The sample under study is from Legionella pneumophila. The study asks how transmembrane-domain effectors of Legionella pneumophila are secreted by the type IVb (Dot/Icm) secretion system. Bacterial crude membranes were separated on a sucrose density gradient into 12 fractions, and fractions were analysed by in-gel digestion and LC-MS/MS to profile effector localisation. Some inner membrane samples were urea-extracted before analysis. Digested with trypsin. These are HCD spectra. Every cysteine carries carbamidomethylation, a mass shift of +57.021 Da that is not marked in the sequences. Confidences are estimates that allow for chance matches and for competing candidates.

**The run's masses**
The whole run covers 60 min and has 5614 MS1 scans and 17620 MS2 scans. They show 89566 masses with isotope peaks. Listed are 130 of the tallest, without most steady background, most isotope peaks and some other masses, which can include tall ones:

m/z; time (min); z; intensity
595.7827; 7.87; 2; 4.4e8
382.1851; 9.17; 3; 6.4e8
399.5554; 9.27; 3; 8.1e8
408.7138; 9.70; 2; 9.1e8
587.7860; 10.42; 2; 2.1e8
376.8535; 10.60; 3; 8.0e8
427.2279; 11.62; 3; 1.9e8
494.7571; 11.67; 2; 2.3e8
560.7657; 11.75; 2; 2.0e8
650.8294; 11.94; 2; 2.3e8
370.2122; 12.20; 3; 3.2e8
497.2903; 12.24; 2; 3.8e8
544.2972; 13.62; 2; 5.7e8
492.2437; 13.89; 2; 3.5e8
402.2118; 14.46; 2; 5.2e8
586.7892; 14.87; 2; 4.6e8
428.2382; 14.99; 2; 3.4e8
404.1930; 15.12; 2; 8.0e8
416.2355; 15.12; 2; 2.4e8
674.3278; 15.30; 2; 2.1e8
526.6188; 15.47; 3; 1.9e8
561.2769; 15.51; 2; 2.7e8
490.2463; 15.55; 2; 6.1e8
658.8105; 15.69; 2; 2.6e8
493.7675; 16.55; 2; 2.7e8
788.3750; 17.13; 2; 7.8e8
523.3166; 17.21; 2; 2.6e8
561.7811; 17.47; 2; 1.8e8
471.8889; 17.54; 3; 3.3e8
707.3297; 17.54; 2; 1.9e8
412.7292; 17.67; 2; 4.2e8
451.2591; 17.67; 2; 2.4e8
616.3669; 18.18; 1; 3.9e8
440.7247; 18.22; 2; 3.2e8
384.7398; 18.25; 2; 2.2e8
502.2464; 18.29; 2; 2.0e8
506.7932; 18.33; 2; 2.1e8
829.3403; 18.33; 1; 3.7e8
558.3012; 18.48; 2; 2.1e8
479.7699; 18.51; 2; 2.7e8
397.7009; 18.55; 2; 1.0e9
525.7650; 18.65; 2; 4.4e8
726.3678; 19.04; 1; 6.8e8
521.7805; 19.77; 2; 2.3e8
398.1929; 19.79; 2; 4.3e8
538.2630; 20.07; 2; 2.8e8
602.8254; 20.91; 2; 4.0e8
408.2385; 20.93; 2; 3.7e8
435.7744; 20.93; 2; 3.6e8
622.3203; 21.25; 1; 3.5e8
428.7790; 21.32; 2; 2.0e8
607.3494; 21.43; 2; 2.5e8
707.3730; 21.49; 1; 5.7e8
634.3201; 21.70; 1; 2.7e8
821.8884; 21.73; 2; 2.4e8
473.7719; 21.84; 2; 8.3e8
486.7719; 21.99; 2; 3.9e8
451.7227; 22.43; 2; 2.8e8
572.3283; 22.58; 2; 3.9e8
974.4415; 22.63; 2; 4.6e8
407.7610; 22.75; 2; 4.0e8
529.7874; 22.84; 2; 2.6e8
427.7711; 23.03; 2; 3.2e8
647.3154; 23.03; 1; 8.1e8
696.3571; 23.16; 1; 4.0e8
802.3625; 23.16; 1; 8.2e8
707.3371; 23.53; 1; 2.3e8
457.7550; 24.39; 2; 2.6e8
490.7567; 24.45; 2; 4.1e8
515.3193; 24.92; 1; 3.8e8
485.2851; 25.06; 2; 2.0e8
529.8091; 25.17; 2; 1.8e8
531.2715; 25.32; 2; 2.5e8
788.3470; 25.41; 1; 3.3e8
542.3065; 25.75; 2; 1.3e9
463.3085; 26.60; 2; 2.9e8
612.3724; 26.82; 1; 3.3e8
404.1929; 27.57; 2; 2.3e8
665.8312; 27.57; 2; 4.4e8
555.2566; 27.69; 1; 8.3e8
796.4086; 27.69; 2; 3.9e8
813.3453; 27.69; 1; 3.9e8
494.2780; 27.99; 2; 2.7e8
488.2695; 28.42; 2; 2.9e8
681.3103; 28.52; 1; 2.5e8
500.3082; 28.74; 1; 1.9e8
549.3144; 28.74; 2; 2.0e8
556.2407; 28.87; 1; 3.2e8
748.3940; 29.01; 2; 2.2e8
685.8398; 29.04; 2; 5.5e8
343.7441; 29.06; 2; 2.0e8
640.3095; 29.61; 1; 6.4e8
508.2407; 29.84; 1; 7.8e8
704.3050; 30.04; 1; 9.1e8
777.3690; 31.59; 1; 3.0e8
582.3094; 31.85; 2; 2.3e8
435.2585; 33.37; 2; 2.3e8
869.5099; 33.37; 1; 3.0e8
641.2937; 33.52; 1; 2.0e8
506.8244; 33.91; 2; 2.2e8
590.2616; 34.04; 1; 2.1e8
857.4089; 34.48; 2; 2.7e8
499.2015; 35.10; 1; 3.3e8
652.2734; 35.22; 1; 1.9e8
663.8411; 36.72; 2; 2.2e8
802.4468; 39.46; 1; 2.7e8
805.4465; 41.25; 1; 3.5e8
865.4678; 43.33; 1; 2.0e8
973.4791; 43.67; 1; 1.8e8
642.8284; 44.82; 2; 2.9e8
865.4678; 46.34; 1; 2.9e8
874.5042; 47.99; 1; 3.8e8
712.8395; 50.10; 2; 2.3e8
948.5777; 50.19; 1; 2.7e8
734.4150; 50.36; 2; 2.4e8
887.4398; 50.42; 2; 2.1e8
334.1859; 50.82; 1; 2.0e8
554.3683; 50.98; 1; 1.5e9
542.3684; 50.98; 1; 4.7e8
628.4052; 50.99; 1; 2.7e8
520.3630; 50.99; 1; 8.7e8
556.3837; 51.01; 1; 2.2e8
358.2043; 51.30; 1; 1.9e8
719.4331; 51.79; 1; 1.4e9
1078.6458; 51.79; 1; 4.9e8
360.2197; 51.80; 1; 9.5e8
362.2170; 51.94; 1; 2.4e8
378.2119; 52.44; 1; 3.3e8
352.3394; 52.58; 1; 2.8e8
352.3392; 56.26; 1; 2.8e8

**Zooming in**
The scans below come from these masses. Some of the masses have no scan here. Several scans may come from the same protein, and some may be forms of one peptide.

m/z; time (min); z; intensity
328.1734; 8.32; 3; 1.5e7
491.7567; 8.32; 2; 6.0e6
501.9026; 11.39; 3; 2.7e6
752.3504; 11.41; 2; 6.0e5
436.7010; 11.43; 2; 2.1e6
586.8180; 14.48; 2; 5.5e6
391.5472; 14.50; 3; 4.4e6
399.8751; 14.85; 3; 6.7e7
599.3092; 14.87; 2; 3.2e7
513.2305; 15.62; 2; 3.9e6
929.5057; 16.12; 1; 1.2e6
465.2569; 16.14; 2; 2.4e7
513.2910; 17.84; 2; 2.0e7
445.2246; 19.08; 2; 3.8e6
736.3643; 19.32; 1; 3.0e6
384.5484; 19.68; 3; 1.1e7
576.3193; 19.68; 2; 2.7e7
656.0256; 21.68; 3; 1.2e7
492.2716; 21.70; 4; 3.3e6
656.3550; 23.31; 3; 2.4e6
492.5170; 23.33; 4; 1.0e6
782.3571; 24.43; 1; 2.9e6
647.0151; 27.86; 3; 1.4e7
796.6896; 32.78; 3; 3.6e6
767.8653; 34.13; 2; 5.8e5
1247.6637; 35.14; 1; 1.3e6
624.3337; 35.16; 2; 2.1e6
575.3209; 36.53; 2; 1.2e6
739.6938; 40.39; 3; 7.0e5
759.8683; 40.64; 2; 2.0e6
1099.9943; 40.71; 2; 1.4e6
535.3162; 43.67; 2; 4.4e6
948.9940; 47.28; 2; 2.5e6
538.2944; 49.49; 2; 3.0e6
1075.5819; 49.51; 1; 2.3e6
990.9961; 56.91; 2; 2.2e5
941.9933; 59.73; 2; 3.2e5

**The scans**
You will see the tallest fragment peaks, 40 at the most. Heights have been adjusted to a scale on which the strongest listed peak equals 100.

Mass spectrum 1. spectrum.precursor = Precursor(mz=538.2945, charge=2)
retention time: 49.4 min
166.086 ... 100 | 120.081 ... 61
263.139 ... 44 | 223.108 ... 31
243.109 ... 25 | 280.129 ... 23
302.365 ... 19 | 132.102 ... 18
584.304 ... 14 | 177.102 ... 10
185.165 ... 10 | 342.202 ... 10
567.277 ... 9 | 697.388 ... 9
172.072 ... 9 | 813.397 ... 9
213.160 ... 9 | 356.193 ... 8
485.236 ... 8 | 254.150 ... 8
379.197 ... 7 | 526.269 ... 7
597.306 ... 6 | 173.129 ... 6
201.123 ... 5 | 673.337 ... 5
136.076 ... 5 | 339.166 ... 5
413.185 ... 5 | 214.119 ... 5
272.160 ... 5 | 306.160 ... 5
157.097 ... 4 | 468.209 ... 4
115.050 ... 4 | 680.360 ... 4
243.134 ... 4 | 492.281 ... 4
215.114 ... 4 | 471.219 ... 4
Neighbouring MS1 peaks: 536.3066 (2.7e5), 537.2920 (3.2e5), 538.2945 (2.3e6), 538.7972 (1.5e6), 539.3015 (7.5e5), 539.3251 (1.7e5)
Assigned peaks: 166.086 y(1) +F | 223.108 y(2) +G | 280.129 y(3) +G | 379.197 y(4) +V | 492.281 y(5) +L | 172.072 b(2) +NG | 243.109 b(3) +A | 356.193 b(4) +I | 485.236 b(5) +E | 584.304 b(6) +V | 697.388 b(7) +L | 339.166 b(4)-NH3 | 468.209 b(5)-NH3 | 567.277 b(6)-NH3 | 680.360 b(7)-NH3 | 215.114 a(3) | 115.050 internal-GG | 157.097 internal-VG | 185.165 internal-VL-CO | 213.160 internal-VL | 214.119 internal-VGG | 243.134 internal-IE | 342.202 internal-IEV | 120.081 imm(F)
Leading candidate: NGAIEVLVGGF 99%
Protein: Penicillin-binding protein 1A (JBJ86_05290, A0AAN5T091)

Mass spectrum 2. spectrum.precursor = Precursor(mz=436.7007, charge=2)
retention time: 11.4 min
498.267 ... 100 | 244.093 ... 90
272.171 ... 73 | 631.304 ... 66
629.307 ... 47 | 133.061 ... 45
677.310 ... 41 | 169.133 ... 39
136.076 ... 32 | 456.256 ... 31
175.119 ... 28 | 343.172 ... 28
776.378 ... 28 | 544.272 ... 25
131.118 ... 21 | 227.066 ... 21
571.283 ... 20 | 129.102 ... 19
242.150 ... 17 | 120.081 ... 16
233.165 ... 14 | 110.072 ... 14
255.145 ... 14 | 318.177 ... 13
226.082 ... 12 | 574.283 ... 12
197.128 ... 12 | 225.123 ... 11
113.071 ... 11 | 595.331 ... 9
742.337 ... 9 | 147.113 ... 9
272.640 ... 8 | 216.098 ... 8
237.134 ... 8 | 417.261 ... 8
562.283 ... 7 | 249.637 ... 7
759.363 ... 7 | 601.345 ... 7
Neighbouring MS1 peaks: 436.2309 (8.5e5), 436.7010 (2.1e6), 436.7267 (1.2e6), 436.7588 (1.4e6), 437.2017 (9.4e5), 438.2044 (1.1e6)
Assigned peaks: 175.119 y(1) +R | 272.171 y(2) +P | 498.267 y(4) +PE | 249.637 y(4)++ | 629.307 y(5) +M | 244.093 b(2) +DQ | 255.145 y(2)-NH3 | 226.082 b(2)-H2O | 227.066 b(2)-NH3 | 216.098 a(2)
Leading candidate: DQMPEPR 95%
Protein: NADH-quinone oxidoreductase subunit B (nuoB, Q5ZRT9)

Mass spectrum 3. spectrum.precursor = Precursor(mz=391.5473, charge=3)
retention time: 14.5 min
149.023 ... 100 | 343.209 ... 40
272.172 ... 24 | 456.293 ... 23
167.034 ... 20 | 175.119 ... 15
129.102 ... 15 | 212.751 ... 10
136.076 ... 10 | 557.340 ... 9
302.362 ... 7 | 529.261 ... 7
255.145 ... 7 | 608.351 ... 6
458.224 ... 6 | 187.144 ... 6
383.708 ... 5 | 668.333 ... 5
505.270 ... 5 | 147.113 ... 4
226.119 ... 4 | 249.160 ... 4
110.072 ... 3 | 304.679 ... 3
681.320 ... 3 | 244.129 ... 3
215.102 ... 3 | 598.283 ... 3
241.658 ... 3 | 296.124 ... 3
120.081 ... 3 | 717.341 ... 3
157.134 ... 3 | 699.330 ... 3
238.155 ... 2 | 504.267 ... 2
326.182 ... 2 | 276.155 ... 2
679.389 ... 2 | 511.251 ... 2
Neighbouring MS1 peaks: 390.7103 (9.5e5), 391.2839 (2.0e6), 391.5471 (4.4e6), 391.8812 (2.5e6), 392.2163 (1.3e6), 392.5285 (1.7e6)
Assigned peaks: 175.119 y(1) +R | 272.172 y(2) +P | 343.209 y(3) +A | 456.293 y(4) +L | 557.340 y(5) +T | 244.129 b(2) +DK | 458.224 b(4) +VD | 529.261 b(5) +A | 717.341 b(7) +ST | 255.145 y(2)-NH3 | 326.182 y(3)-NH3 | 226.119 b(2)-H2O | 511.251 b(5)-H2O | 598.283 b(6)-H2O | 699.330 b(7)-H2O
Leading candidate: DKVDASTLAPR 99%
Protein: Penicillin-binding protein 1A (JBJ86_05290, A0AAN5T091)

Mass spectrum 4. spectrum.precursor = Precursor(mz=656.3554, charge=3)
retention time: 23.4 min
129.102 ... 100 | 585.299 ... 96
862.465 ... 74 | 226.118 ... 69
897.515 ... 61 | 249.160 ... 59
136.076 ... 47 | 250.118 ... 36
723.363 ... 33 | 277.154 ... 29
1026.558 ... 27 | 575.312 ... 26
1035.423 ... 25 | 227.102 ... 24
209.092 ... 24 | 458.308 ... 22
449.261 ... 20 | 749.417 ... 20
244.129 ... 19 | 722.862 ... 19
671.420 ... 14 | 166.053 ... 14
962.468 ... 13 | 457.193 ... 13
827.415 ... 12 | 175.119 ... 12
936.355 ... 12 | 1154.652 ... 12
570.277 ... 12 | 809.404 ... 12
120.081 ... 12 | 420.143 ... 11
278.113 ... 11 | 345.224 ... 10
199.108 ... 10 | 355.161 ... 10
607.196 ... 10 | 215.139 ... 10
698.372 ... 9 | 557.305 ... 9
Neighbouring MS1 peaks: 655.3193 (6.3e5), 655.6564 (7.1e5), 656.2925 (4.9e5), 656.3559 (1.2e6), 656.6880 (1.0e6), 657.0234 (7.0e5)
Assigned peaks: 175.119 y(1) +R | 345.224 y(3) +AV | 458.308 y(4) +I | 671.420 y(6) +NV | 897.515 y(8) +PE | 449.261 y(8)++ | 1026.558 y(9) +Q(+0.98) | 1154.652 y(10) +K | 749.417 y(13)++ +TEL | 862.465 y(15)++ +PE | 575.312 y(15)+++ | 244.129 b(2) +DK | 226.118 b(2)-H2O | 227.102 b(2)-NH3 | 457.193 internal-PETE | 570.277 internal-PETEL | 698.372 internal-PETELK
Leading candidate: DKPETELKQ(+0.98)PENVIAVR 99%
Protein: Penicillin-binding protein 1A (JBJ86_05290, A0AAN5T091)

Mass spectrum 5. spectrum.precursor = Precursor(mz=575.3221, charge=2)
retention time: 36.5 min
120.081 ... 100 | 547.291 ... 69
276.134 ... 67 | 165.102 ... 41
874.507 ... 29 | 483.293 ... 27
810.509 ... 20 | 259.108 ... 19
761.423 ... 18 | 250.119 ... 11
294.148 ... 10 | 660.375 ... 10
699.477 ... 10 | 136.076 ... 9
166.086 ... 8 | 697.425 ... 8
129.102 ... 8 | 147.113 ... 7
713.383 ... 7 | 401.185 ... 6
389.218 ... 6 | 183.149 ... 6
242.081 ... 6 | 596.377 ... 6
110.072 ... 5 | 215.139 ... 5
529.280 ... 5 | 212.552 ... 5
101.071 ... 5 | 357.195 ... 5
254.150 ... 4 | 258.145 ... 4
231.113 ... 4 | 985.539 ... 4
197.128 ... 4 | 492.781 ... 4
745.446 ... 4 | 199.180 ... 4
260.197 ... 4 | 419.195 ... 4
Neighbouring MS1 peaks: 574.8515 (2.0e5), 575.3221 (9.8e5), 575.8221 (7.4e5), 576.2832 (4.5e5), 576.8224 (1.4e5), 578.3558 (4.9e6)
Assigned peaks: 147.113 y(1) +K | 294.148 y(2) +M(+15.99) | 547.291 y(5) +PGV | 660.375 y(6) +L | 761.423 y(7) +T | 874.507 y(8) +L | 276.134 b(2) +FQ | 389.218 b(3) +L | 129.102 y(1)-H2O | 483.293 y(5)-CH4SO | 596.377 y(6)-CH4SO | 697.425 y(7)-CH4SO | 810.509 y(8)-CH4SO | 985.539 y(9)-NH3 | 492.781 y(9)-H2O++ | 259.108 b(2)-NH3 | 197.128 internal-LT-H2O | 215.139 internal-LT | 254.150 internal-PGV | 401.185 internal-PGVM(+15.99) | 101.071 imm(Q) | 120.081 imm(F)
Leading candidate: FQLTLPGVM(+15.99)K 99%
Protein: Zinc metalloproteinase (P21347)

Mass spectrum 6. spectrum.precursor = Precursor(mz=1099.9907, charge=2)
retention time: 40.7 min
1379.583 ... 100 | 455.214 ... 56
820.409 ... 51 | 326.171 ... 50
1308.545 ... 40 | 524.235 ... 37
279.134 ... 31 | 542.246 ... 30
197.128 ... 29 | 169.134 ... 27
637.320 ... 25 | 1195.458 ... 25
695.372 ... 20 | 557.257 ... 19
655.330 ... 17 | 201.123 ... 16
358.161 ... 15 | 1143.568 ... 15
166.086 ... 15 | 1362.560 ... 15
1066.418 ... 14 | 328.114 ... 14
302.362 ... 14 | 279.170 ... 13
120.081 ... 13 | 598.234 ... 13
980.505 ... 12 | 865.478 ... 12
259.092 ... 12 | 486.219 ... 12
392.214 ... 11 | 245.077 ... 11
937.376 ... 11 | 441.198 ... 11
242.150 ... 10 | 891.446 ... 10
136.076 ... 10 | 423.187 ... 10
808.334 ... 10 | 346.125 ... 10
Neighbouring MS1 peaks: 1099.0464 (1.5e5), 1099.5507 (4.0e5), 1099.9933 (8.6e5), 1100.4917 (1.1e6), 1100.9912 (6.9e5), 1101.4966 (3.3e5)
Assigned peaks: 166.086 y(1) +F | 279.170 y(2) +L | 820.409 y(7) | 891.446 y(8) +A | 808.334 b(7) | 937.376 b(8) +E | 1066.418 b(9) +E | 1195.458 b(10) +E | 598.234 b(10)++ | 1308.545 b(11) +L | 1379.583 b(12) +A | 1362.560 b(12)-NH3 | 326.171 internal-PVE | 328.114 internal-EES-H2O | 346.125 internal-EES | 358.161 internal-VEE | 455.214 internal-PVEE | 542.246 internal-PVEES | 655.330 internal-PVEESL | 120.081 imm(F)
Leading candidate: NAHNDQQEEELAPVEESLF 90%
Protein: Penicillin-binding protein 1A (JBJ86_05290, A0AAN5T091)

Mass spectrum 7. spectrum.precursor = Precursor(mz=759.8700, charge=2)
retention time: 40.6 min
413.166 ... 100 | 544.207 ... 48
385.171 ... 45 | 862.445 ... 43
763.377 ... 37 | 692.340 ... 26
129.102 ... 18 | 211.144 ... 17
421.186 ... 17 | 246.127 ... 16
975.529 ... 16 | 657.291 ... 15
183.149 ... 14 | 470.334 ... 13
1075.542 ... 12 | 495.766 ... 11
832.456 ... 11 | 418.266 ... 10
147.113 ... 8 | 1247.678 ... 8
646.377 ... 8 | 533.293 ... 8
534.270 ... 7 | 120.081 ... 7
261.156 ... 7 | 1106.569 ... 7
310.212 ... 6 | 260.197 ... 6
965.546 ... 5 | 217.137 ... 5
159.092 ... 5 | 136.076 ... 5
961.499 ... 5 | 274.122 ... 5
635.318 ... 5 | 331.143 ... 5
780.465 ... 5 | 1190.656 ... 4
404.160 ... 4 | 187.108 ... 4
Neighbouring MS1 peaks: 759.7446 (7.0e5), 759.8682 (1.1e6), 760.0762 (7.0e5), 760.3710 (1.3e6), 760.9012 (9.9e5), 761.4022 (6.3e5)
Assigned peaks: 147.113 y(1) +K | 261.156 y(2) +N | 421.186 y(3) +C | 534.270 y(4) +L | 635.318 y(5) +T | 692.340 y(6) +G | 763.377 y(7) +A | 862.445 y(8) +V | 975.529 y(9) +I | 1106.569 y(10) +M | 413.166 b(4) | 544.207 b(5) +M | 657.291 b(6) +I | 129.102 y(1)-H2O | 404.160 y(3)-NH3 | 385.171 a(4) | 246.127 internal-LC-CO | 274.122 internal-LC
Leading candidate: (-17.03)-QSDVMIVAGTLCNK 99%
Protein: NADH-quinone oxidoreductase subunit B (nuoB, Q5ZRT9)

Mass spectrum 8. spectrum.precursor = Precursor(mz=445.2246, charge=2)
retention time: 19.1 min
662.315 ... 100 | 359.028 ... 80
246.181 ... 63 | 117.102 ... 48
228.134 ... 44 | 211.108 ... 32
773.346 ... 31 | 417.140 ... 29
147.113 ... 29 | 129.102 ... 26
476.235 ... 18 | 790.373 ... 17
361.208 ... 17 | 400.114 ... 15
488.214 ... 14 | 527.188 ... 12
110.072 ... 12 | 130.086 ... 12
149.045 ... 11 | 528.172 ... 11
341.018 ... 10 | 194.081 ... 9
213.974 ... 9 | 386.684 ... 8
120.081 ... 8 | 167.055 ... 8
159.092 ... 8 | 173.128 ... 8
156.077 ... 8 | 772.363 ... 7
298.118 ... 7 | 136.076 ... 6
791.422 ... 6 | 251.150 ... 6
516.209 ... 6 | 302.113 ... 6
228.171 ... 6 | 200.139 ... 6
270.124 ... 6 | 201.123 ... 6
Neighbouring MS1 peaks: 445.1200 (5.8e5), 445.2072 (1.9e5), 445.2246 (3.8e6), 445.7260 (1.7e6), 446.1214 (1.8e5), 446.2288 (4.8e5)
Assigned peaks: 147.113 y(1) +K | 246.181 y(2) +V | 361.208 y(3) +D | 476.235 y(4) +D | 662.315 y(5) +W | 790.373 y(6) +Q | 228.134 b(2) +VQ | 129.102 y(1)-H2O | 130.086 y(1)-NH3 | 228.171 y(2)-H2O | 772.363 y(6)-H2O | 773.346 y(6)-NH3 | 386.684 y(6)-H2O++ | 211.108 b(2)-NH3 | 200.139 a(2) | 302.113 internal-WD | 417.140 internal-WDD | 516.209 internal-WDDV | 159.092 imm(W)
Leading candidate: VQWDDVK 99%
Protein: Zinc metalloproteinase (P21347)

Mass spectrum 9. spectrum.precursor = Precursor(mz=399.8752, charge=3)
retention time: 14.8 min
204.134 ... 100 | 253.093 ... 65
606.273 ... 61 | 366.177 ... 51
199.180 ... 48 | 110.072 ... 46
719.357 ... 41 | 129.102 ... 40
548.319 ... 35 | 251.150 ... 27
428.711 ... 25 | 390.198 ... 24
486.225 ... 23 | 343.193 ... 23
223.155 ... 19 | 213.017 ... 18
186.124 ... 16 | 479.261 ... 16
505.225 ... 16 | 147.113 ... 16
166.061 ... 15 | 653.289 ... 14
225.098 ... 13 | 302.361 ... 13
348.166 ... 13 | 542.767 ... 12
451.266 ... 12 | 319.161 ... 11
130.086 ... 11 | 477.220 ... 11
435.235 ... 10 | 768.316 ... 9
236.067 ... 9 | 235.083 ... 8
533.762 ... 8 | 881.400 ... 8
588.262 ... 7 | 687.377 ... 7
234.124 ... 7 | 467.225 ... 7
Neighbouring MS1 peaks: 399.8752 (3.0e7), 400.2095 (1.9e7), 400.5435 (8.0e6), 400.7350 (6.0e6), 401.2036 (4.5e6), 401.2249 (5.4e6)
Assigned peaks: 147.113 y(1) +K | 204.134 y(2) +G | 319.161 y(3) +D | 390.198 y(4) +A | 505.225 y(5) +D | 606.273 y(6) +T | 719.357 y(7) +I | 428.711 y(8)++ +H | 486.225 y(9)++ +D | 542.767 y(10)++ +I | 479.261 b(4) | 129.102 y(1)-H2O | 130.086 y(1)-NH3 | 186.124 y(2)-H2O | 588.262 y(6)-H2O | 477.220 y(9)-H2O++ | 533.762 y(10)-H2O++ | 199.180 a(2) | 451.266 a(4) | 223.155 internal-HI-CO | 225.098 internal-DH-CO | 251.150 internal-HI | 253.093 internal-DH | 366.177 internal-IDH | 467.225 internal-DHIT | 110.072 imm(H)
Leading candidate: LIDHITDADGK 99%
Protein: Penicillin-binding protein 1A (JBJ86_05290, A0AAN5T091)

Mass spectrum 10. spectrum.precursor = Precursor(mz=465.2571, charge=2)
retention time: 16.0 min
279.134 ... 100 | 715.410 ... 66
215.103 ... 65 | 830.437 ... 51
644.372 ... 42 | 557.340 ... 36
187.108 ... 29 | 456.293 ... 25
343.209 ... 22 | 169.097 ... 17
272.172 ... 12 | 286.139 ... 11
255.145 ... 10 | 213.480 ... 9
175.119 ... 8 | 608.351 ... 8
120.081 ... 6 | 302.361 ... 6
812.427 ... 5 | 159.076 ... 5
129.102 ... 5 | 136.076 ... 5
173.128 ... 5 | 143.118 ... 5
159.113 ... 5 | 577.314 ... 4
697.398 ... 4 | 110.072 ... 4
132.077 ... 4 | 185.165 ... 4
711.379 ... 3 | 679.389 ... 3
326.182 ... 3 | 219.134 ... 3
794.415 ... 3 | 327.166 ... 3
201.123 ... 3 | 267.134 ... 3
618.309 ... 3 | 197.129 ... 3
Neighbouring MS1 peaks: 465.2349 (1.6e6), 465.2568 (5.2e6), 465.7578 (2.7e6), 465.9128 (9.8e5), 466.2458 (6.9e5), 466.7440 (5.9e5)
Against scan 3, the neutral mass is about 243.12 Da lighter. Recurring here: that scan's y(1), y(2), y(3), y(4) and y(5). Moved by the same mass: that scan's b(4) to 215.103 (b(2) here), b(5) to 286.139 (b(3) here).
Assigned peaks: 175.119 y(1) +R | 272.172 y(2) +P | 343.209 y(3) +A | 456.293 y(4) +L | 557.340 y(5) +T | 644.372 y(6) +S | 715.410 y(7) +A | 830.437 y(8) +D | 215.103 b(2) +VD | 286.139 b(3) +A | 255.145 y(2)-NH3 | 326.182 y(3)-NH3 | 697.398 y(7)-H2O | 812.427 y(8)-H2O | 187.108 a(2) | 159.076 internal-AS | 169.097 internal-AP
Leading candidate: VDASTLAPR 99%
Protein: Penicillin-binding protein 1A (JBJ86_05290, A0AAN5T091)

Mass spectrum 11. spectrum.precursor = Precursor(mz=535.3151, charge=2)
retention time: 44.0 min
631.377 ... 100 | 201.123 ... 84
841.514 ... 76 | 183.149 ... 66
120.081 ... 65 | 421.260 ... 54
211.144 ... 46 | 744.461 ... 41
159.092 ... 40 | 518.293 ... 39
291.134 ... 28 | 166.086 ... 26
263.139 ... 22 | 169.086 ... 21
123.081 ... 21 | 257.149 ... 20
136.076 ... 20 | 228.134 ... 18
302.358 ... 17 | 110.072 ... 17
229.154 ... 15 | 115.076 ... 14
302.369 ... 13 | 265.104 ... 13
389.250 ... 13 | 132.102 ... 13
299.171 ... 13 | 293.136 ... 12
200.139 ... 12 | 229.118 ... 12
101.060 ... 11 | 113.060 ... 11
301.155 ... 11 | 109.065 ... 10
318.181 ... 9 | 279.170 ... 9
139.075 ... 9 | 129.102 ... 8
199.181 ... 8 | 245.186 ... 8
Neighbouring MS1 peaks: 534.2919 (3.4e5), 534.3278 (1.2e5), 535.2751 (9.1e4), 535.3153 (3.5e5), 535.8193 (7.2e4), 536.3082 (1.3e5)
Assigned peaks: 389.250 y(3) +ITR | 518.293 y(4) +E | 631.377 y(5) +L | 744.461 y(6) +L | 841.514 y(7) +P | 421.260 y(7)++ | 229.118 b(2) +DL | 201.123 a(2) | 183.149 internal-LP-CO | 211.144 internal-LP
Leading candidate: DLPLLEITR 99%
Protein: Zinc metalloproteinase (P21347)

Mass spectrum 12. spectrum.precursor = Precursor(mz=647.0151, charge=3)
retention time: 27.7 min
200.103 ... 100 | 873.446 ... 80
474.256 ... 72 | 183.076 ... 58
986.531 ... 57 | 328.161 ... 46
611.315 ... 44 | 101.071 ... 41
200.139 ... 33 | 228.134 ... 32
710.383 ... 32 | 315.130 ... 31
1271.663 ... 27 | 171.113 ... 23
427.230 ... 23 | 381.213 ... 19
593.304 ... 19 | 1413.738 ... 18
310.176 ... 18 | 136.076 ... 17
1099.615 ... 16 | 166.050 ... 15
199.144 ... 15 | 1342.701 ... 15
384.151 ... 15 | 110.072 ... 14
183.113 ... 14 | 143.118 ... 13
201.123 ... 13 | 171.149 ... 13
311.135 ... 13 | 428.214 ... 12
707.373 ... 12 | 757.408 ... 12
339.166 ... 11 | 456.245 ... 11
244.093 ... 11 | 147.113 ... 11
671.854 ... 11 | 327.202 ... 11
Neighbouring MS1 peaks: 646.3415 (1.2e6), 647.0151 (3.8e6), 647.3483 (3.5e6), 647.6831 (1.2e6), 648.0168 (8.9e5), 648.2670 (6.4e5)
Assigned peaks: 147.113 y(1) +K | 474.256 y(4) +PTE | 611.315 y(5) +H | 710.383 y(6) +V | 873.446 y(7) +Y | 986.531 y(8) +I | 1099.615 y(9) +I | 1271.663 y(11) +GD | 1342.701 y(12) +A | 671.854 y(12)++ | 1413.738 y(13) +A | 707.373 y(13)++ | 200.103 b(2) +AQ | 328.161 b(3) +Q | 427.230 b(4) +V | 456.245 y(4)-H2O | 593.304 y(5)-H2O | 183.076 b(2)-NH3 | 311.135 b(3)-NH3 | 143.118 internal-VA-CO | 171.113 internal-VA | 171.149 internal-VV-CO | 199.144 internal-VV | 200.139 internal-QV-CO | 228.134 internal-QV | 244.093 internal-AGD | 315.130 internal-AAGD | 327.202 internal-QVV | 101.071 imm(Q) | 110.072 imm(H) | 136.076 imm(Y)
Leading candidate: AQQVVAAGDIIYVHPTEK 99%
Protein: Penicillin-binding protein 1A (JBJ86_05290, A0AAN5T091)

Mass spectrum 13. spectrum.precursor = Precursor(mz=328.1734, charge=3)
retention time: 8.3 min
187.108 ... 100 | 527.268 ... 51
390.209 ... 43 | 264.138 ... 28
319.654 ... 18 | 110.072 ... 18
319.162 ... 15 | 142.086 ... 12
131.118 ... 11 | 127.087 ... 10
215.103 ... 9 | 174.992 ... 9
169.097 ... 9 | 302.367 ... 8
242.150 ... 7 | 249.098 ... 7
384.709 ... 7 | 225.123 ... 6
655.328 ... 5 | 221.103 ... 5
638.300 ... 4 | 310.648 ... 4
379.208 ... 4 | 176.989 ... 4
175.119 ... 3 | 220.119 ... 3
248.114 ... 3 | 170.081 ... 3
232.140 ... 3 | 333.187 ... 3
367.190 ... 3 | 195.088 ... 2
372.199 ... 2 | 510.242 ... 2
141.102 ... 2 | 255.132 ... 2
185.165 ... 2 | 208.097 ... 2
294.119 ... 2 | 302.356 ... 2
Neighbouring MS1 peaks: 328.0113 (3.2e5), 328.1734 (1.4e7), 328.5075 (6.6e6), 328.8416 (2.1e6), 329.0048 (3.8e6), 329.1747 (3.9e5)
Assigned peaks: 175.119 y(1) +R | 232.140 y(2) +G | 333.187 y(3) +T | 390.209 y(4) +G | 527.268 y(5) +H | 264.138 y(5)++ | 655.328 y(6) +Q | 384.709 y(7)++ +I | 215.103 b(2) +DV | 372.199 y(4)-H2O | 510.242 y(5)-NH3 | 255.132 y(5)-H2O++ | 638.300 y(6)-NH3 | 319.162 y(6)-H2O++ | 319.654 y(6)-NH3++ | 187.108 a(2) | 195.088 internal-HG | 242.150 internal-IQ | 379.208 internal-IQH | 110.072 imm(H)
Leading candidate: DVIQHGTGR 99%
Protein: Penicillin-binding protein 1A (JBJ86_05290, A0AAN5T091)

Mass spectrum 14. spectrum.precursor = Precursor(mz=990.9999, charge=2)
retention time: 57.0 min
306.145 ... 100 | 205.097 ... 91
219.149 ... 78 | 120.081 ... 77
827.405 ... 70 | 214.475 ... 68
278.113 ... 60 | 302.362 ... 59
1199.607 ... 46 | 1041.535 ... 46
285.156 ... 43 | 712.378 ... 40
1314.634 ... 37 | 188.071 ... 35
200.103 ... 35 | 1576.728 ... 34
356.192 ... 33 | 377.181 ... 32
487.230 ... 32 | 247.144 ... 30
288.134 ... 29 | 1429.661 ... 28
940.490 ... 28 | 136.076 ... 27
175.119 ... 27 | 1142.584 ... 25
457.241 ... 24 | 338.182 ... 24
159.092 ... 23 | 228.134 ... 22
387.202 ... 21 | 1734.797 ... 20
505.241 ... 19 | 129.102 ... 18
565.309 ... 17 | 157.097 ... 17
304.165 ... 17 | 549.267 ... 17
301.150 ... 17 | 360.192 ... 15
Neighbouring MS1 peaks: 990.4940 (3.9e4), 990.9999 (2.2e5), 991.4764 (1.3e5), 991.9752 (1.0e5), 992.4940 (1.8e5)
Assigned peaks: -
Leading candidate: unidentified
A peptide near this m/z would explain some peaks: VFGTFDDGTTIDFNIYR (2+, m/z 990.97): 175.119 y(1) | 247.144 b(2) | 304.165 b(3) | 338.182 y(2) | 565.309 y(4) | 712.378 y(5) | 827.405 y(6) | 940.490 y(7) | 1041.535 y(8) | 1142.584 y(9) | 1199.607 y(10) | 1314.634 y(11) | 1429.661 y(12) | 1576.728 y(13) | 1734.797 y(15)

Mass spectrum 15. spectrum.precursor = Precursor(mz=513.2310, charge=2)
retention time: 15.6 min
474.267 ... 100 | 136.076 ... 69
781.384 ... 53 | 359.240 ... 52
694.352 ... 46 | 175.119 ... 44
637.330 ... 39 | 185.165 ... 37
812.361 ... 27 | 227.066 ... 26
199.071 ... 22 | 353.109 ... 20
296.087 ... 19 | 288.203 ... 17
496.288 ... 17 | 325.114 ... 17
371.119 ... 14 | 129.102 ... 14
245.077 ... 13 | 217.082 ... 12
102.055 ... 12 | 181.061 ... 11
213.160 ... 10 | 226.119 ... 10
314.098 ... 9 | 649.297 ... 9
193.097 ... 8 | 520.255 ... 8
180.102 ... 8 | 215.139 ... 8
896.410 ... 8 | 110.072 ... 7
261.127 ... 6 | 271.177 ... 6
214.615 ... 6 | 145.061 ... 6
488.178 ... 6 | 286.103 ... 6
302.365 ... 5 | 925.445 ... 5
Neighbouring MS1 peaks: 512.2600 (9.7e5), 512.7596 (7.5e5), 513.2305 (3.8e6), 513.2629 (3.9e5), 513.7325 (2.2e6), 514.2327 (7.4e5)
Assigned peaks: 175.119 y(1) +R | 288.203 y(2) +L | 359.240 y(3) +A | 474.267 y(4) +D | 637.330 y(5) +Y | 694.352 y(6) +G | 781.384 y(7) +S | 896.410 y(8) +D | 245.077 b(2) +ED | 271.177 y(2)-NH3 | 227.066 b(2)-H2O | 314.098 b(3)-H2O | 371.119 b(4)-H2O | 102.055 a(1) | 217.082 a(2) | 145.061 internal-SG | 136.076 imm(Y)
Leading candidate: EDSGYDALR 99%
Protein: Zinc metalloproteinase (P21347)

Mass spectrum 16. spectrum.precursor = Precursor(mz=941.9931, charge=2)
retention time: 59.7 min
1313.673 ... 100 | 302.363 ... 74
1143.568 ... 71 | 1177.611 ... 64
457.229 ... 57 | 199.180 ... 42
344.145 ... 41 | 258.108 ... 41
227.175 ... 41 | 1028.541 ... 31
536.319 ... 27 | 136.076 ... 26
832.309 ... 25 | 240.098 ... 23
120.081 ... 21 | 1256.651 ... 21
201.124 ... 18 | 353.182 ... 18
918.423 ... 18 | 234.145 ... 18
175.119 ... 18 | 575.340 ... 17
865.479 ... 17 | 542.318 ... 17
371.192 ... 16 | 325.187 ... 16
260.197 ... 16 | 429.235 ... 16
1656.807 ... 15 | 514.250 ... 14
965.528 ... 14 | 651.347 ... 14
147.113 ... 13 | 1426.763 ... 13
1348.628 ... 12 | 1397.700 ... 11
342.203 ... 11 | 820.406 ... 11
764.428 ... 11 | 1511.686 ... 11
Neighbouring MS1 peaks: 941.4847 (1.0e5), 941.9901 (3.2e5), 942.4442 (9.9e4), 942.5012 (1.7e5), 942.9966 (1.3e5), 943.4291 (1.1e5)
Assigned peaks: 175.119 y(1) +R | 536.319 y(4) +FLT | 651.347 y(5) +D | 764.428 y(6) +I | 865.479 y(7) +T | 1028.541 y(8) +Y | 1143.568 y(9) +D | 1256.651 y(10) +I | 1313.673 y(11) +G | 1426.763 y(12) +I | 1656.807 y(14) +DD | 227.175 b(2) +IL | 342.203 b(3) +D | 457.229 b(4) +D | 199.180 a(2) | 429.235 a(4) | 344.145 internal-LDD | 120.081 imm(F) | 136.076 imm(Y)
Leading candidate: ILDDIGIDYTIDFLTR 99%
Protein: Penicillin-binding protein 1A (JBJ86_05290, A0AAN5T091)

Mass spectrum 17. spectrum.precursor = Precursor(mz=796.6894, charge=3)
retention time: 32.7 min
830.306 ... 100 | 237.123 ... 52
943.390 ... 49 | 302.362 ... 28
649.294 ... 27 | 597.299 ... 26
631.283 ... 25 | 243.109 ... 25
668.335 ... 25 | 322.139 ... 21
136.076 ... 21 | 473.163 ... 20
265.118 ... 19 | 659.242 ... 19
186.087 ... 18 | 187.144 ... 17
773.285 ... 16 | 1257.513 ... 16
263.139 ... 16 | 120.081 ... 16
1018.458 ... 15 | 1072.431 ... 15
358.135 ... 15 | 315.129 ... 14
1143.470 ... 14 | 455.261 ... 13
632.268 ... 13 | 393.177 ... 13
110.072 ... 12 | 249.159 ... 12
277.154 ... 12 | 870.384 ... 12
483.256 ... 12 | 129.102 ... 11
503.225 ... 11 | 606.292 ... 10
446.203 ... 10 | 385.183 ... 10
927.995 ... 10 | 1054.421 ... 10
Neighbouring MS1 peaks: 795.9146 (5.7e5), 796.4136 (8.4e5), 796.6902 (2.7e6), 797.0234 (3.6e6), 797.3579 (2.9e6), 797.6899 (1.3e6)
Assigned peaks: -
Leading candidate: unassigned

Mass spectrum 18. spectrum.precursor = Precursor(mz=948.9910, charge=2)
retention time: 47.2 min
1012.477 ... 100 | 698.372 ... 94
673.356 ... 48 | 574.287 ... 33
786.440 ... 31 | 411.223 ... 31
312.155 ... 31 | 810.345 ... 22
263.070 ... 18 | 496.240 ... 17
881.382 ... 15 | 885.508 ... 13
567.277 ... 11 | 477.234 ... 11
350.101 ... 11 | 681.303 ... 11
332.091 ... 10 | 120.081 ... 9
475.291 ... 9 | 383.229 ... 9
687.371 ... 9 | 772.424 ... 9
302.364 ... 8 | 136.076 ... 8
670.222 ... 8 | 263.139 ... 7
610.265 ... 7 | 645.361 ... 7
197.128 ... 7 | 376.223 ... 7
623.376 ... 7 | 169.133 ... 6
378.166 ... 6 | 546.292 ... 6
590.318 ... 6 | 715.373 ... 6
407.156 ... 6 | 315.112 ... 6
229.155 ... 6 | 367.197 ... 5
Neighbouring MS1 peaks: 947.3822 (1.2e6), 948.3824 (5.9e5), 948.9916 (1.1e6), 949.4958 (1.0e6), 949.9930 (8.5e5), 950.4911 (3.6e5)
Assigned peaks: 698.372 y(7) | 1012.477 y(10) +PGC | 623.376 b(6) | 786.440 b(7) +Y | 885.508 b(8) +V | 312.155 internal-PVD | 315.112 internal-PGC | 367.197 internal-PPTA | 378.166 internal-DVY | 411.223 internal-VPVD | 477.234 internal-VDVY | 496.240 internal-PPTAE | 567.277 internal-PPTAEA | 574.287 internal-PVDVY | 610.265 internal-PGCPPT | 673.356 internal-PVDVYV | 136.076 imm(Y)
Leading candidate: IVPVDVYVPGCPPTAEAL 60%; else another sequence or form 40%
Protein: NADH-quinone oxidoreductase subunit B (nuoB, Q5ZRT9), if the peptide is right

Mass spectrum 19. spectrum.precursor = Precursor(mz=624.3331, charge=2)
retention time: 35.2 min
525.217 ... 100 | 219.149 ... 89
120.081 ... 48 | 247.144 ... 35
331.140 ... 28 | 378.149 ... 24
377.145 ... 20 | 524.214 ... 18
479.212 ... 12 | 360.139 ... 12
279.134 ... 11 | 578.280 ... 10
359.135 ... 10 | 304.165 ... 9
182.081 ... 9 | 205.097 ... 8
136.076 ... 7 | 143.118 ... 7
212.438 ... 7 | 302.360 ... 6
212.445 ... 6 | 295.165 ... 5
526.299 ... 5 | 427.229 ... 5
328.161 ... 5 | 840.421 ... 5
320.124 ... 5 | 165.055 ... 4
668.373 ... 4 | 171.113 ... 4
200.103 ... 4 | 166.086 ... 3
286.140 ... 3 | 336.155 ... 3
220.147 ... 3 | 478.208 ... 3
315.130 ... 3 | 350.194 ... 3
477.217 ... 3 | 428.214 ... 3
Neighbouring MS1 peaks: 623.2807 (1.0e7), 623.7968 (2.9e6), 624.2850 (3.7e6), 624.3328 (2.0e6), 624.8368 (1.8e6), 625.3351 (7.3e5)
Compared with scan 12, this peptide measures about 691.37 Da lighter. The peaks in common include that scan's b(2), b(3) and b(4). Moved by the same mass: that scan's y(7) to 182.081 (y(1) here), y(8) to 295.165 (y(2) here).
Assigned peaks: 182.081 y(1) +Y | 295.165 y(2) +I | 200.103 b(2) +AQ | 328.161 b(3) +Q | 427.229 b(4) +V | 526.299 b(5) +V | 668.373 b(7) +AA | 840.421 b(9) +GD | 136.076 imm(Y)
Leading candidate: AQQVVAAGDIIY 90%
Protein: Penicillin-binding protein 1A (JBJ86_05290, A0AAN5T091)

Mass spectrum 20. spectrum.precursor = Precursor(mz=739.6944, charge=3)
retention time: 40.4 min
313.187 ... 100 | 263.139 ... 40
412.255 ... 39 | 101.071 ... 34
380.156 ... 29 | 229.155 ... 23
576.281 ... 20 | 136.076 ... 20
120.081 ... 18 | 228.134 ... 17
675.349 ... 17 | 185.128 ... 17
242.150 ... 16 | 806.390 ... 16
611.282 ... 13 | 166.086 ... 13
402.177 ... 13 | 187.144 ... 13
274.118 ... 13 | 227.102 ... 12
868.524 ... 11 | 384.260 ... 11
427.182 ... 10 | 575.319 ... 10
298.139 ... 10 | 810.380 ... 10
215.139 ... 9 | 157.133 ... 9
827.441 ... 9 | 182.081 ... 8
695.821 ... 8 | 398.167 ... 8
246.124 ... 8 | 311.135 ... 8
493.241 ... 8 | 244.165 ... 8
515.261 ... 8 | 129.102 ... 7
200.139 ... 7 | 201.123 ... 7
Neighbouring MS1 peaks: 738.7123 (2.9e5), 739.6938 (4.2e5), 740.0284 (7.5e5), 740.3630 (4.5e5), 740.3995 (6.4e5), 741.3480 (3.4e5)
Assigned peaks: 244.165 y(2) +PK | 576.281 y(5) +AM(+15.99)N | 675.349 y(6) +V | 806.390 y(7) +M | 695.821 y(13)++ | 274.118 b(2) +SW | 402.177 b(3) +Q | 515.261 b(4) +L | 827.441 b(7) +AQI | 129.102 y(1)-H2O | 246.124 a(2) | 101.071 imm(Q)
Leading candidate: SWQLAQIPEAESAMVAM(+15.99)NPK 90%
Protein: Penicillin-binding protein 1A (JBJ86_05290, A0AAN5T091)

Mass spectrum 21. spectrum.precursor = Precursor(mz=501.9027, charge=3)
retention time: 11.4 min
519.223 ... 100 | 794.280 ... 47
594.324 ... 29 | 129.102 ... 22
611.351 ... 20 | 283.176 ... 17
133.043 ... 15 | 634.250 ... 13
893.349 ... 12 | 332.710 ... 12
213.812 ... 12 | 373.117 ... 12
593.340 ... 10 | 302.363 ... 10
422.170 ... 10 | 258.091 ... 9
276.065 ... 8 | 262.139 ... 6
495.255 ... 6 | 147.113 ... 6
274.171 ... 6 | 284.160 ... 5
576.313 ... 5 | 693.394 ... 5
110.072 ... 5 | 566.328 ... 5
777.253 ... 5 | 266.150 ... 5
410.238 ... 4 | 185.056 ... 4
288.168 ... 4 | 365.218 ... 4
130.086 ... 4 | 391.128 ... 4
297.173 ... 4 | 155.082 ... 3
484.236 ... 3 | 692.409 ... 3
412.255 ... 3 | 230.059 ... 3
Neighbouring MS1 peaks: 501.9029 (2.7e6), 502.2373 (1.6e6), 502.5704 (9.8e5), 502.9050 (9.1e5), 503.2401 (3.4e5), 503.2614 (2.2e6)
Assigned peaks: 147.113 y(1) +K | 262.139 y(2) +D | 422.170 y(3) +C | 519.223 y(4) +P | 634.250 y(5) +D | 794.280 y(6) +C | 893.349 y(7) +V | 611.351 b(6) | 129.102 y(1)-H2O | 130.086 y(1)-NH3 | 777.253 y(6)-NH3 | 495.255 b(5)-NH3 | 593.340 b(6)-H2O | 594.324 b(6)-NH3 | 297.173 b(6)-H2O++ | 692.409 b(7)-H2O | 693.394 b(7)-NH3 | 484.236 b(9)-H2O++ | 258.091 internal-PC | 266.150 internal-PSV-H2O | 276.065 internal-CD | 284.160 internal-PSV | 373.117 internal-CDP | 412.255 internal-KPSV | 133.043 imm(C(cam))
Leading candidate: QAKPSVVCDPCDK 99%
Protein: Penicillin-binding protein 1A (JBJ86_05290, A0AAN5T091)

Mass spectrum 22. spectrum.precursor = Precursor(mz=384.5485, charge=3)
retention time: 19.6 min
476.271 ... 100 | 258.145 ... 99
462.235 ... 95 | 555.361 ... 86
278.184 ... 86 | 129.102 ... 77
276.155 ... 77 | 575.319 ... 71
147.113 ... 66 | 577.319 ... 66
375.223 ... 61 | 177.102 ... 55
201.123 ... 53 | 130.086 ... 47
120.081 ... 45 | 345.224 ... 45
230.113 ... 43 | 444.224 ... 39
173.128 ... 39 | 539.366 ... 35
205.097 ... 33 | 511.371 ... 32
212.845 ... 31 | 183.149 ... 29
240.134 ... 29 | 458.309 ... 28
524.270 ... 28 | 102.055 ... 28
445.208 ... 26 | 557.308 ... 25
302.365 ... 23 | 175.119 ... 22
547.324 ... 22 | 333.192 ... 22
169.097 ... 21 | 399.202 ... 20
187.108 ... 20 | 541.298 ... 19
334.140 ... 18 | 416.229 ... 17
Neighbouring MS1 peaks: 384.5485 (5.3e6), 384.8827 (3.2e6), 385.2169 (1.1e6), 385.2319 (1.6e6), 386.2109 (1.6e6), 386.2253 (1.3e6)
Assigned peaks: 147.113 y(1) +K | 276.155 y(2) +E | 375.223 y(3) +V | 476.271 y(4) +T | 577.319 y(5) +T | 333.192 b(3) +KGF | 462.235 b(4) +E | 575.319 b(5) +L | 129.102 y(1)-H2O | 130.086 y(1)-NH3 | 258.145 y(2)-H2O | 169.097 b(2)-NH3 | 444.224 b(4)-H2O | 445.208 b(4)-NH3 | 557.308 b(5)-H2O | 547.324 a(5) | 173.128 internal-TV-CO | 177.102 internal-GF-CO | 201.123 internal-TV | 205.097 internal-GF | 334.140 internal-GFE | 102.055 imm(E) | 120.081 imm(F)
Leading candidate: KGFELTTVEK 99%
Protein: NADH-quinone oxidoreductase subunit B (nuoB, Q5ZRT9)

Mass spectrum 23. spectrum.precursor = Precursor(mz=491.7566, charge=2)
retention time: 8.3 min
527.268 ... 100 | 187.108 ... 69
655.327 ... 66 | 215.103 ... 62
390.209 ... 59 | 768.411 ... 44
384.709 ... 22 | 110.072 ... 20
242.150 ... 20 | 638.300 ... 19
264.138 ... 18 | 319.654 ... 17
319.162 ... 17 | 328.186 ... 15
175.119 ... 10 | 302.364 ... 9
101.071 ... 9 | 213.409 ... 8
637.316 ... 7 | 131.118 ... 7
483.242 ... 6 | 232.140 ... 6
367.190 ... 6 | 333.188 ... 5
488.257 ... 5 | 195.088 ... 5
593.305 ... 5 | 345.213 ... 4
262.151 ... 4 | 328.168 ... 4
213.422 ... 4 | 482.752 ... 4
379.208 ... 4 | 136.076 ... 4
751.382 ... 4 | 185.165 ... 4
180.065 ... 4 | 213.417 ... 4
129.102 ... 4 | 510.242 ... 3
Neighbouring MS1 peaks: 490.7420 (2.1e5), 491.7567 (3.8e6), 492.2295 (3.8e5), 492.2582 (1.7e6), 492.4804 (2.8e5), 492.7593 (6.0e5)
Same neutral mass as scan 13, in a different charge state and at about the same time. Recurring here: scan 13's y(1), y(2), y(3), y(4), y(5), y(5)++, y(6) and y(7)++.
Assigned peaks: 175.119 y(1) +R | 232.140 y(2) +G | 333.188 y(3) +T | 390.209 y(4) +G | 527.268 y(5) +H | 264.138 y(5)++ | 655.327 y(6) +Q | 328.168 y(6)++ | 768.411 y(7) +I | 384.709 y(7)++ | 215.103 b(2) +DV | 328.186 b(3) +I | 593.305 b(5) +QH | 510.242 y(5)-NH3 | 637.316 y(6)-H2O | 638.300 y(6)-NH3 | 319.162 y(6)-H2O++ | 319.654 y(6)-NH3++ | 187.108 a(2) | 482.752 precursor-H2O++ | 483.242 precursor-NH3++ | 195.088 internal-HG | 242.150 internal-IQ | 379.208 internal-IQH | 101.071 imm(Q) | 110.072 imm(H)
Leading candidate: DVIQHGTGR 99%
Protein: Penicillin-binding protein 1A (JBJ86_05290, A0AAN5T091)

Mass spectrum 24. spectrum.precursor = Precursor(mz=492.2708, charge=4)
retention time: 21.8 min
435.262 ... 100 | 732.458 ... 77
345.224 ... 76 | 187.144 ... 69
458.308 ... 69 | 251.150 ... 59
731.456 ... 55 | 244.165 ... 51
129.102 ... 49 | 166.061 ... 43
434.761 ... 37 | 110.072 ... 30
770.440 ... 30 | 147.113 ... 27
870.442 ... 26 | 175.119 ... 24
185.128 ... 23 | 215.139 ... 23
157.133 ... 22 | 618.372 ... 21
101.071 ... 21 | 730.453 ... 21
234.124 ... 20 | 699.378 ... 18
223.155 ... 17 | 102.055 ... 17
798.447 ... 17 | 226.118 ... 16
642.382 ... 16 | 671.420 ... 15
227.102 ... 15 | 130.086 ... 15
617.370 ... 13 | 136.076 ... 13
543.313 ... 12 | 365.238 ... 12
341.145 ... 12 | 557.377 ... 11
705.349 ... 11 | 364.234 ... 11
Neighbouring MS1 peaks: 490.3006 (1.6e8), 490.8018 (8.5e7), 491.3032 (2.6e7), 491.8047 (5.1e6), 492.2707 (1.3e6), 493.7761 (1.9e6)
Relative to scan 4, this peptide measures about 0.99 Da lighter. The peaks in common include scan 4's y(1), y(3), y(4) and y(6).
Assigned peaks: 175.119 y(1) +R | 345.224 y(3) +AV | 458.308 y(4) +I | 557.377 y(5) +V | 671.420 y(6) +N | 705.349 b(12)++ | 226.118 b(2)-H2O | 227.102 b(2)-NH3 | 101.071 imm(Q) | 102.055 imm(E)
Leading candidate: DKPETELKQPENVIAVR 90%
Protein: Penicillin-binding protein 1A (JBJ86_05290, A0AAN5T091)

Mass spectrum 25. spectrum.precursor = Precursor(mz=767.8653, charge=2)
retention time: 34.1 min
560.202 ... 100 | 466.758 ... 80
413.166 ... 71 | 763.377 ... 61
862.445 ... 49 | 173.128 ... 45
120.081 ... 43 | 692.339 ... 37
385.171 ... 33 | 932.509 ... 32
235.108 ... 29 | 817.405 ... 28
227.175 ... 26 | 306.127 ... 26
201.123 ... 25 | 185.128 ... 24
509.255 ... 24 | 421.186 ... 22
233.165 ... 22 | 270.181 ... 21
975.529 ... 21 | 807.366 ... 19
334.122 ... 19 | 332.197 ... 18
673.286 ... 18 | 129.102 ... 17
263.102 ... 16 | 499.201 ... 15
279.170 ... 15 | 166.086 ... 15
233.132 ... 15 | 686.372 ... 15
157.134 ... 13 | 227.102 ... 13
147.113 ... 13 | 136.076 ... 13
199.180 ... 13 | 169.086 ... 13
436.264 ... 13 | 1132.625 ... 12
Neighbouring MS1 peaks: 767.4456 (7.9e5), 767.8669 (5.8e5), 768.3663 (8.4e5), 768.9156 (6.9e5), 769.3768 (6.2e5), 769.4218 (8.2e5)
Against scan 7, this peptide measures about 15.99 Da heavier. Shared peaks include that scan's b(4), y(1), y(3), y(6), y(7), y(8) and y(9). Moved by the same mass: scan 7's b(5) to 560.202, b(6) to 673.286.
Assigned peaks: 147.113 y(1) +K | 421.186 y(3) +CN | 692.339 y(6) +GTL | 763.377 y(7) +A | 862.445 y(8) +V | 975.529 y(9) +I | 413.166 b(4) | 560.202 b(5) +M(+15.99) | 673.286 b(6) +I | 129.102 y(1)-H2O | 385.171 a(4)
Leading candidate: (-17.03)-QSDVM(+15.99)IVAGTLCNK 99%
Protein: NADH-quinone oxidoreductase subunit B (nuoB, Q5ZRT9)

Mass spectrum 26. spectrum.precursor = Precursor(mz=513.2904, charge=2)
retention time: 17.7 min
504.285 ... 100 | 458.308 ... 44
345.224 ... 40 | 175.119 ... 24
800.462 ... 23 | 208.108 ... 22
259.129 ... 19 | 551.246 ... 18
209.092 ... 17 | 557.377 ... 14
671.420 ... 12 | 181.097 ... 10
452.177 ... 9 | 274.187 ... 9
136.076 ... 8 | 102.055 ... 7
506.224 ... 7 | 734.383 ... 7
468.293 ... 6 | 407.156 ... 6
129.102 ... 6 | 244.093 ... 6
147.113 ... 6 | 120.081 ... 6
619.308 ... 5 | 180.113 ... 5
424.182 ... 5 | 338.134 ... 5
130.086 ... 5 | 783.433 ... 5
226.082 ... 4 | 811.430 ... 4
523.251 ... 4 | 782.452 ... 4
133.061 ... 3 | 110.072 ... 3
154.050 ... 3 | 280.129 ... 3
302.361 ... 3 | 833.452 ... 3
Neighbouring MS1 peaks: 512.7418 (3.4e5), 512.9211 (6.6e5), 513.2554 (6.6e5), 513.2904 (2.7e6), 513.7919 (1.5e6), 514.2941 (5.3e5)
Compared with scan 24, the neutral mass is about 940.49 Da lighter. The peaks in common include scan 24's y(1), y(3), y(4), y(5) and y(6).
Assigned peaks: 175.119 y(1) +R | 274.187 y(2) +V | 345.224 y(3) +A | 458.308 y(4) +I | 557.377 y(5) +V | 671.420 y(6) +N | 800.462 y(7) +E | 782.452 y(7)-H2O | 783.433 y(7)-NH3 | 208.108 b(2)-H2O | 209.092 b(2)-NH3 | 338.134 b(3)-NH3 | 452.177 b(4)-NH3 | 551.246 b(5)-NH3 | 734.383 b(7)-H2O | 833.452 b(8)-H2O | 504.285 precursor-H2O++ | 226.082 internal-EN-H2O | 244.093 internal-EN | 102.055 imm(E)
Leading candidate: QPENVIAVR 99%
Protein: Penicillin-binding protein 1A (JBJ86_05290, A0AAN5T091)

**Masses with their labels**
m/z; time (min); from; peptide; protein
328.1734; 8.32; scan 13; DVIQHGTGR; Penicillin-binding protein 1A (A0AAN5T091)
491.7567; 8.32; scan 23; DVIQHGTGR; Penicillin-binding protein 1A (A0AAN5T091)
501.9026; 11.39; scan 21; QAKPSVVCDPCDK; Penicillin-binding protein 1A (A0AAN5T091)
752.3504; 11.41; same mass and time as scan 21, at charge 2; QAKPSVVCDPCDK; Penicillin-binding protein 1A (A0AAN5T091)
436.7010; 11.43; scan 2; DQMPEPR; nuoB
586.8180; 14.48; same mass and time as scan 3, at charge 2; DKVDASTLAPR; Penicillin-binding protein 1A (A0AAN5T091)
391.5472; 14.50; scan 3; DKVDASTLAPR; Penicillin-binding protein 1A (A0AAN5T091)
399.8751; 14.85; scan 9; LIDHITDADGK; Penicillin-binding protein 1A (A0AAN5T091)
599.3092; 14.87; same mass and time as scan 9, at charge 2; LIDHITDADGK; Penicillin-binding protein 1A (A0AAN5T091)
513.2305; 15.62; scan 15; EDSGYDALR; Zinc metalloproteinase (P21347)
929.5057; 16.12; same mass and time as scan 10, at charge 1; VDASTLAPR; Penicillin-binding protein 1A (A0AAN5T091)
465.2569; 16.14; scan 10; VDASTLAPR; Penicillin-binding protein 1A (A0AAN5T091)
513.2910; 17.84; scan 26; QPENVIAVR; Penicillin-binding protein 1A (A0AAN5T091)
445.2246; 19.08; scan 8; VQWDDVK; Zinc metalloproteinase (P21347)
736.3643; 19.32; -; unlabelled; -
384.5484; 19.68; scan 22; KGFELTTVEK; nuoB
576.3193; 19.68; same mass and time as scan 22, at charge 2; KGFELTTVEK; nuoB
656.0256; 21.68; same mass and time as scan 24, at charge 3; DKPETELKQPENVIAVR; Penicillin-binding protein 1A (A0AAN5T091)
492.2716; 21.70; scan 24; DKPETELKQPENVIAVR; Penicillin-binding protein 1A (A0AAN5T091)
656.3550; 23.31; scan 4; DKPETELKQ(+0.98)PENVIAVR; Penicillin-binding protein 1A (A0AAN5T091)
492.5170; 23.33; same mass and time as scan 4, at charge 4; DKPETELKQ(+0.98)PENVIAVR; Penicillin-binding protein 1A (A0AAN5T091)
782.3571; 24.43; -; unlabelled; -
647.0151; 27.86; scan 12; AQQVVAAGDIIYVHPTEK; Penicillin-binding protein 1A (A0AAN5T091)
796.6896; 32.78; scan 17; unlabelled; -
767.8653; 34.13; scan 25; (-17.03)-QSDVM(+15.99)IVAGTLCNK; nuoB
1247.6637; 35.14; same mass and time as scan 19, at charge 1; AQQVVAAGDIIY; Penicillin-binding protein 1A (A0AAN5T091)
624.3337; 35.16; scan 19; AQQVVAAGDIIY; Penicillin-binding protein 1A (A0AAN5T091)
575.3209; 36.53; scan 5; FQLTLPGVM(+15.99)K; Zinc metalloproteinase (P21347)
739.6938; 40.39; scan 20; SWQLAQIPEAESAMVAM(+15.99)NPK; Penicillin-binding protein 1A (A0AAN5T091)
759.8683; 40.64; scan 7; (-17.03)-QSDVMIVAGTLCNK; nuoB
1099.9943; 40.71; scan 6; NAHNDQQEEELAPVEESLF; Penicillin-binding protein 1A (A0AAN5T091)
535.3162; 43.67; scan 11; DLPLLEITR; Zinc metalloproteinase (P21347)
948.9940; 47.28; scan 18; IVPVDVYVPGCPPTAEAL (uncertain); nuoB, if the peptide is right
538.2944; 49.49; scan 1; NGAIEVLVGGF; Penicillin-binding protein 1A (A0AAN5T091)
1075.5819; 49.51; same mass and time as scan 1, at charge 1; NGAIEVLVGGF; Penicillin-binding protein 1A (A0AAN5T091)
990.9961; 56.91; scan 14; unlabelled; -
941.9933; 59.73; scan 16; ILDDIGIDYTIDFLTR; Penicillin-binding protein 1A (A0AAN5T091)

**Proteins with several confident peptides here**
- Scans 1, 3, 4, 6, 9, 10, 12, 13, 16, 19, 20, 21, 23, 24 and 26: 13 peptides of Penicillin-binding protein 1A (JBJ86_05290, A0AAN5T091). These scans cover residues 401-449, 535-550, 594-604, 608-631, 647-655, 723-739 and 776-794 of its 794 residues.
- Scans 2, 7, 22 and 25: 3 peptides of NADH-quinone oxidoreductase subunit B (nuoB, Q5ZRT9). These scans cover residues 9-18, 65-78 and 88-94 of its 158 residues. Scan 18 may belong here too.
- Scans 5, 8, 11 and 15: 4 peptides of Zinc metalloproteinase (P21347). These scans cover residues 42-51, 200-206, 231-239 and 430-438 of its 543 residues.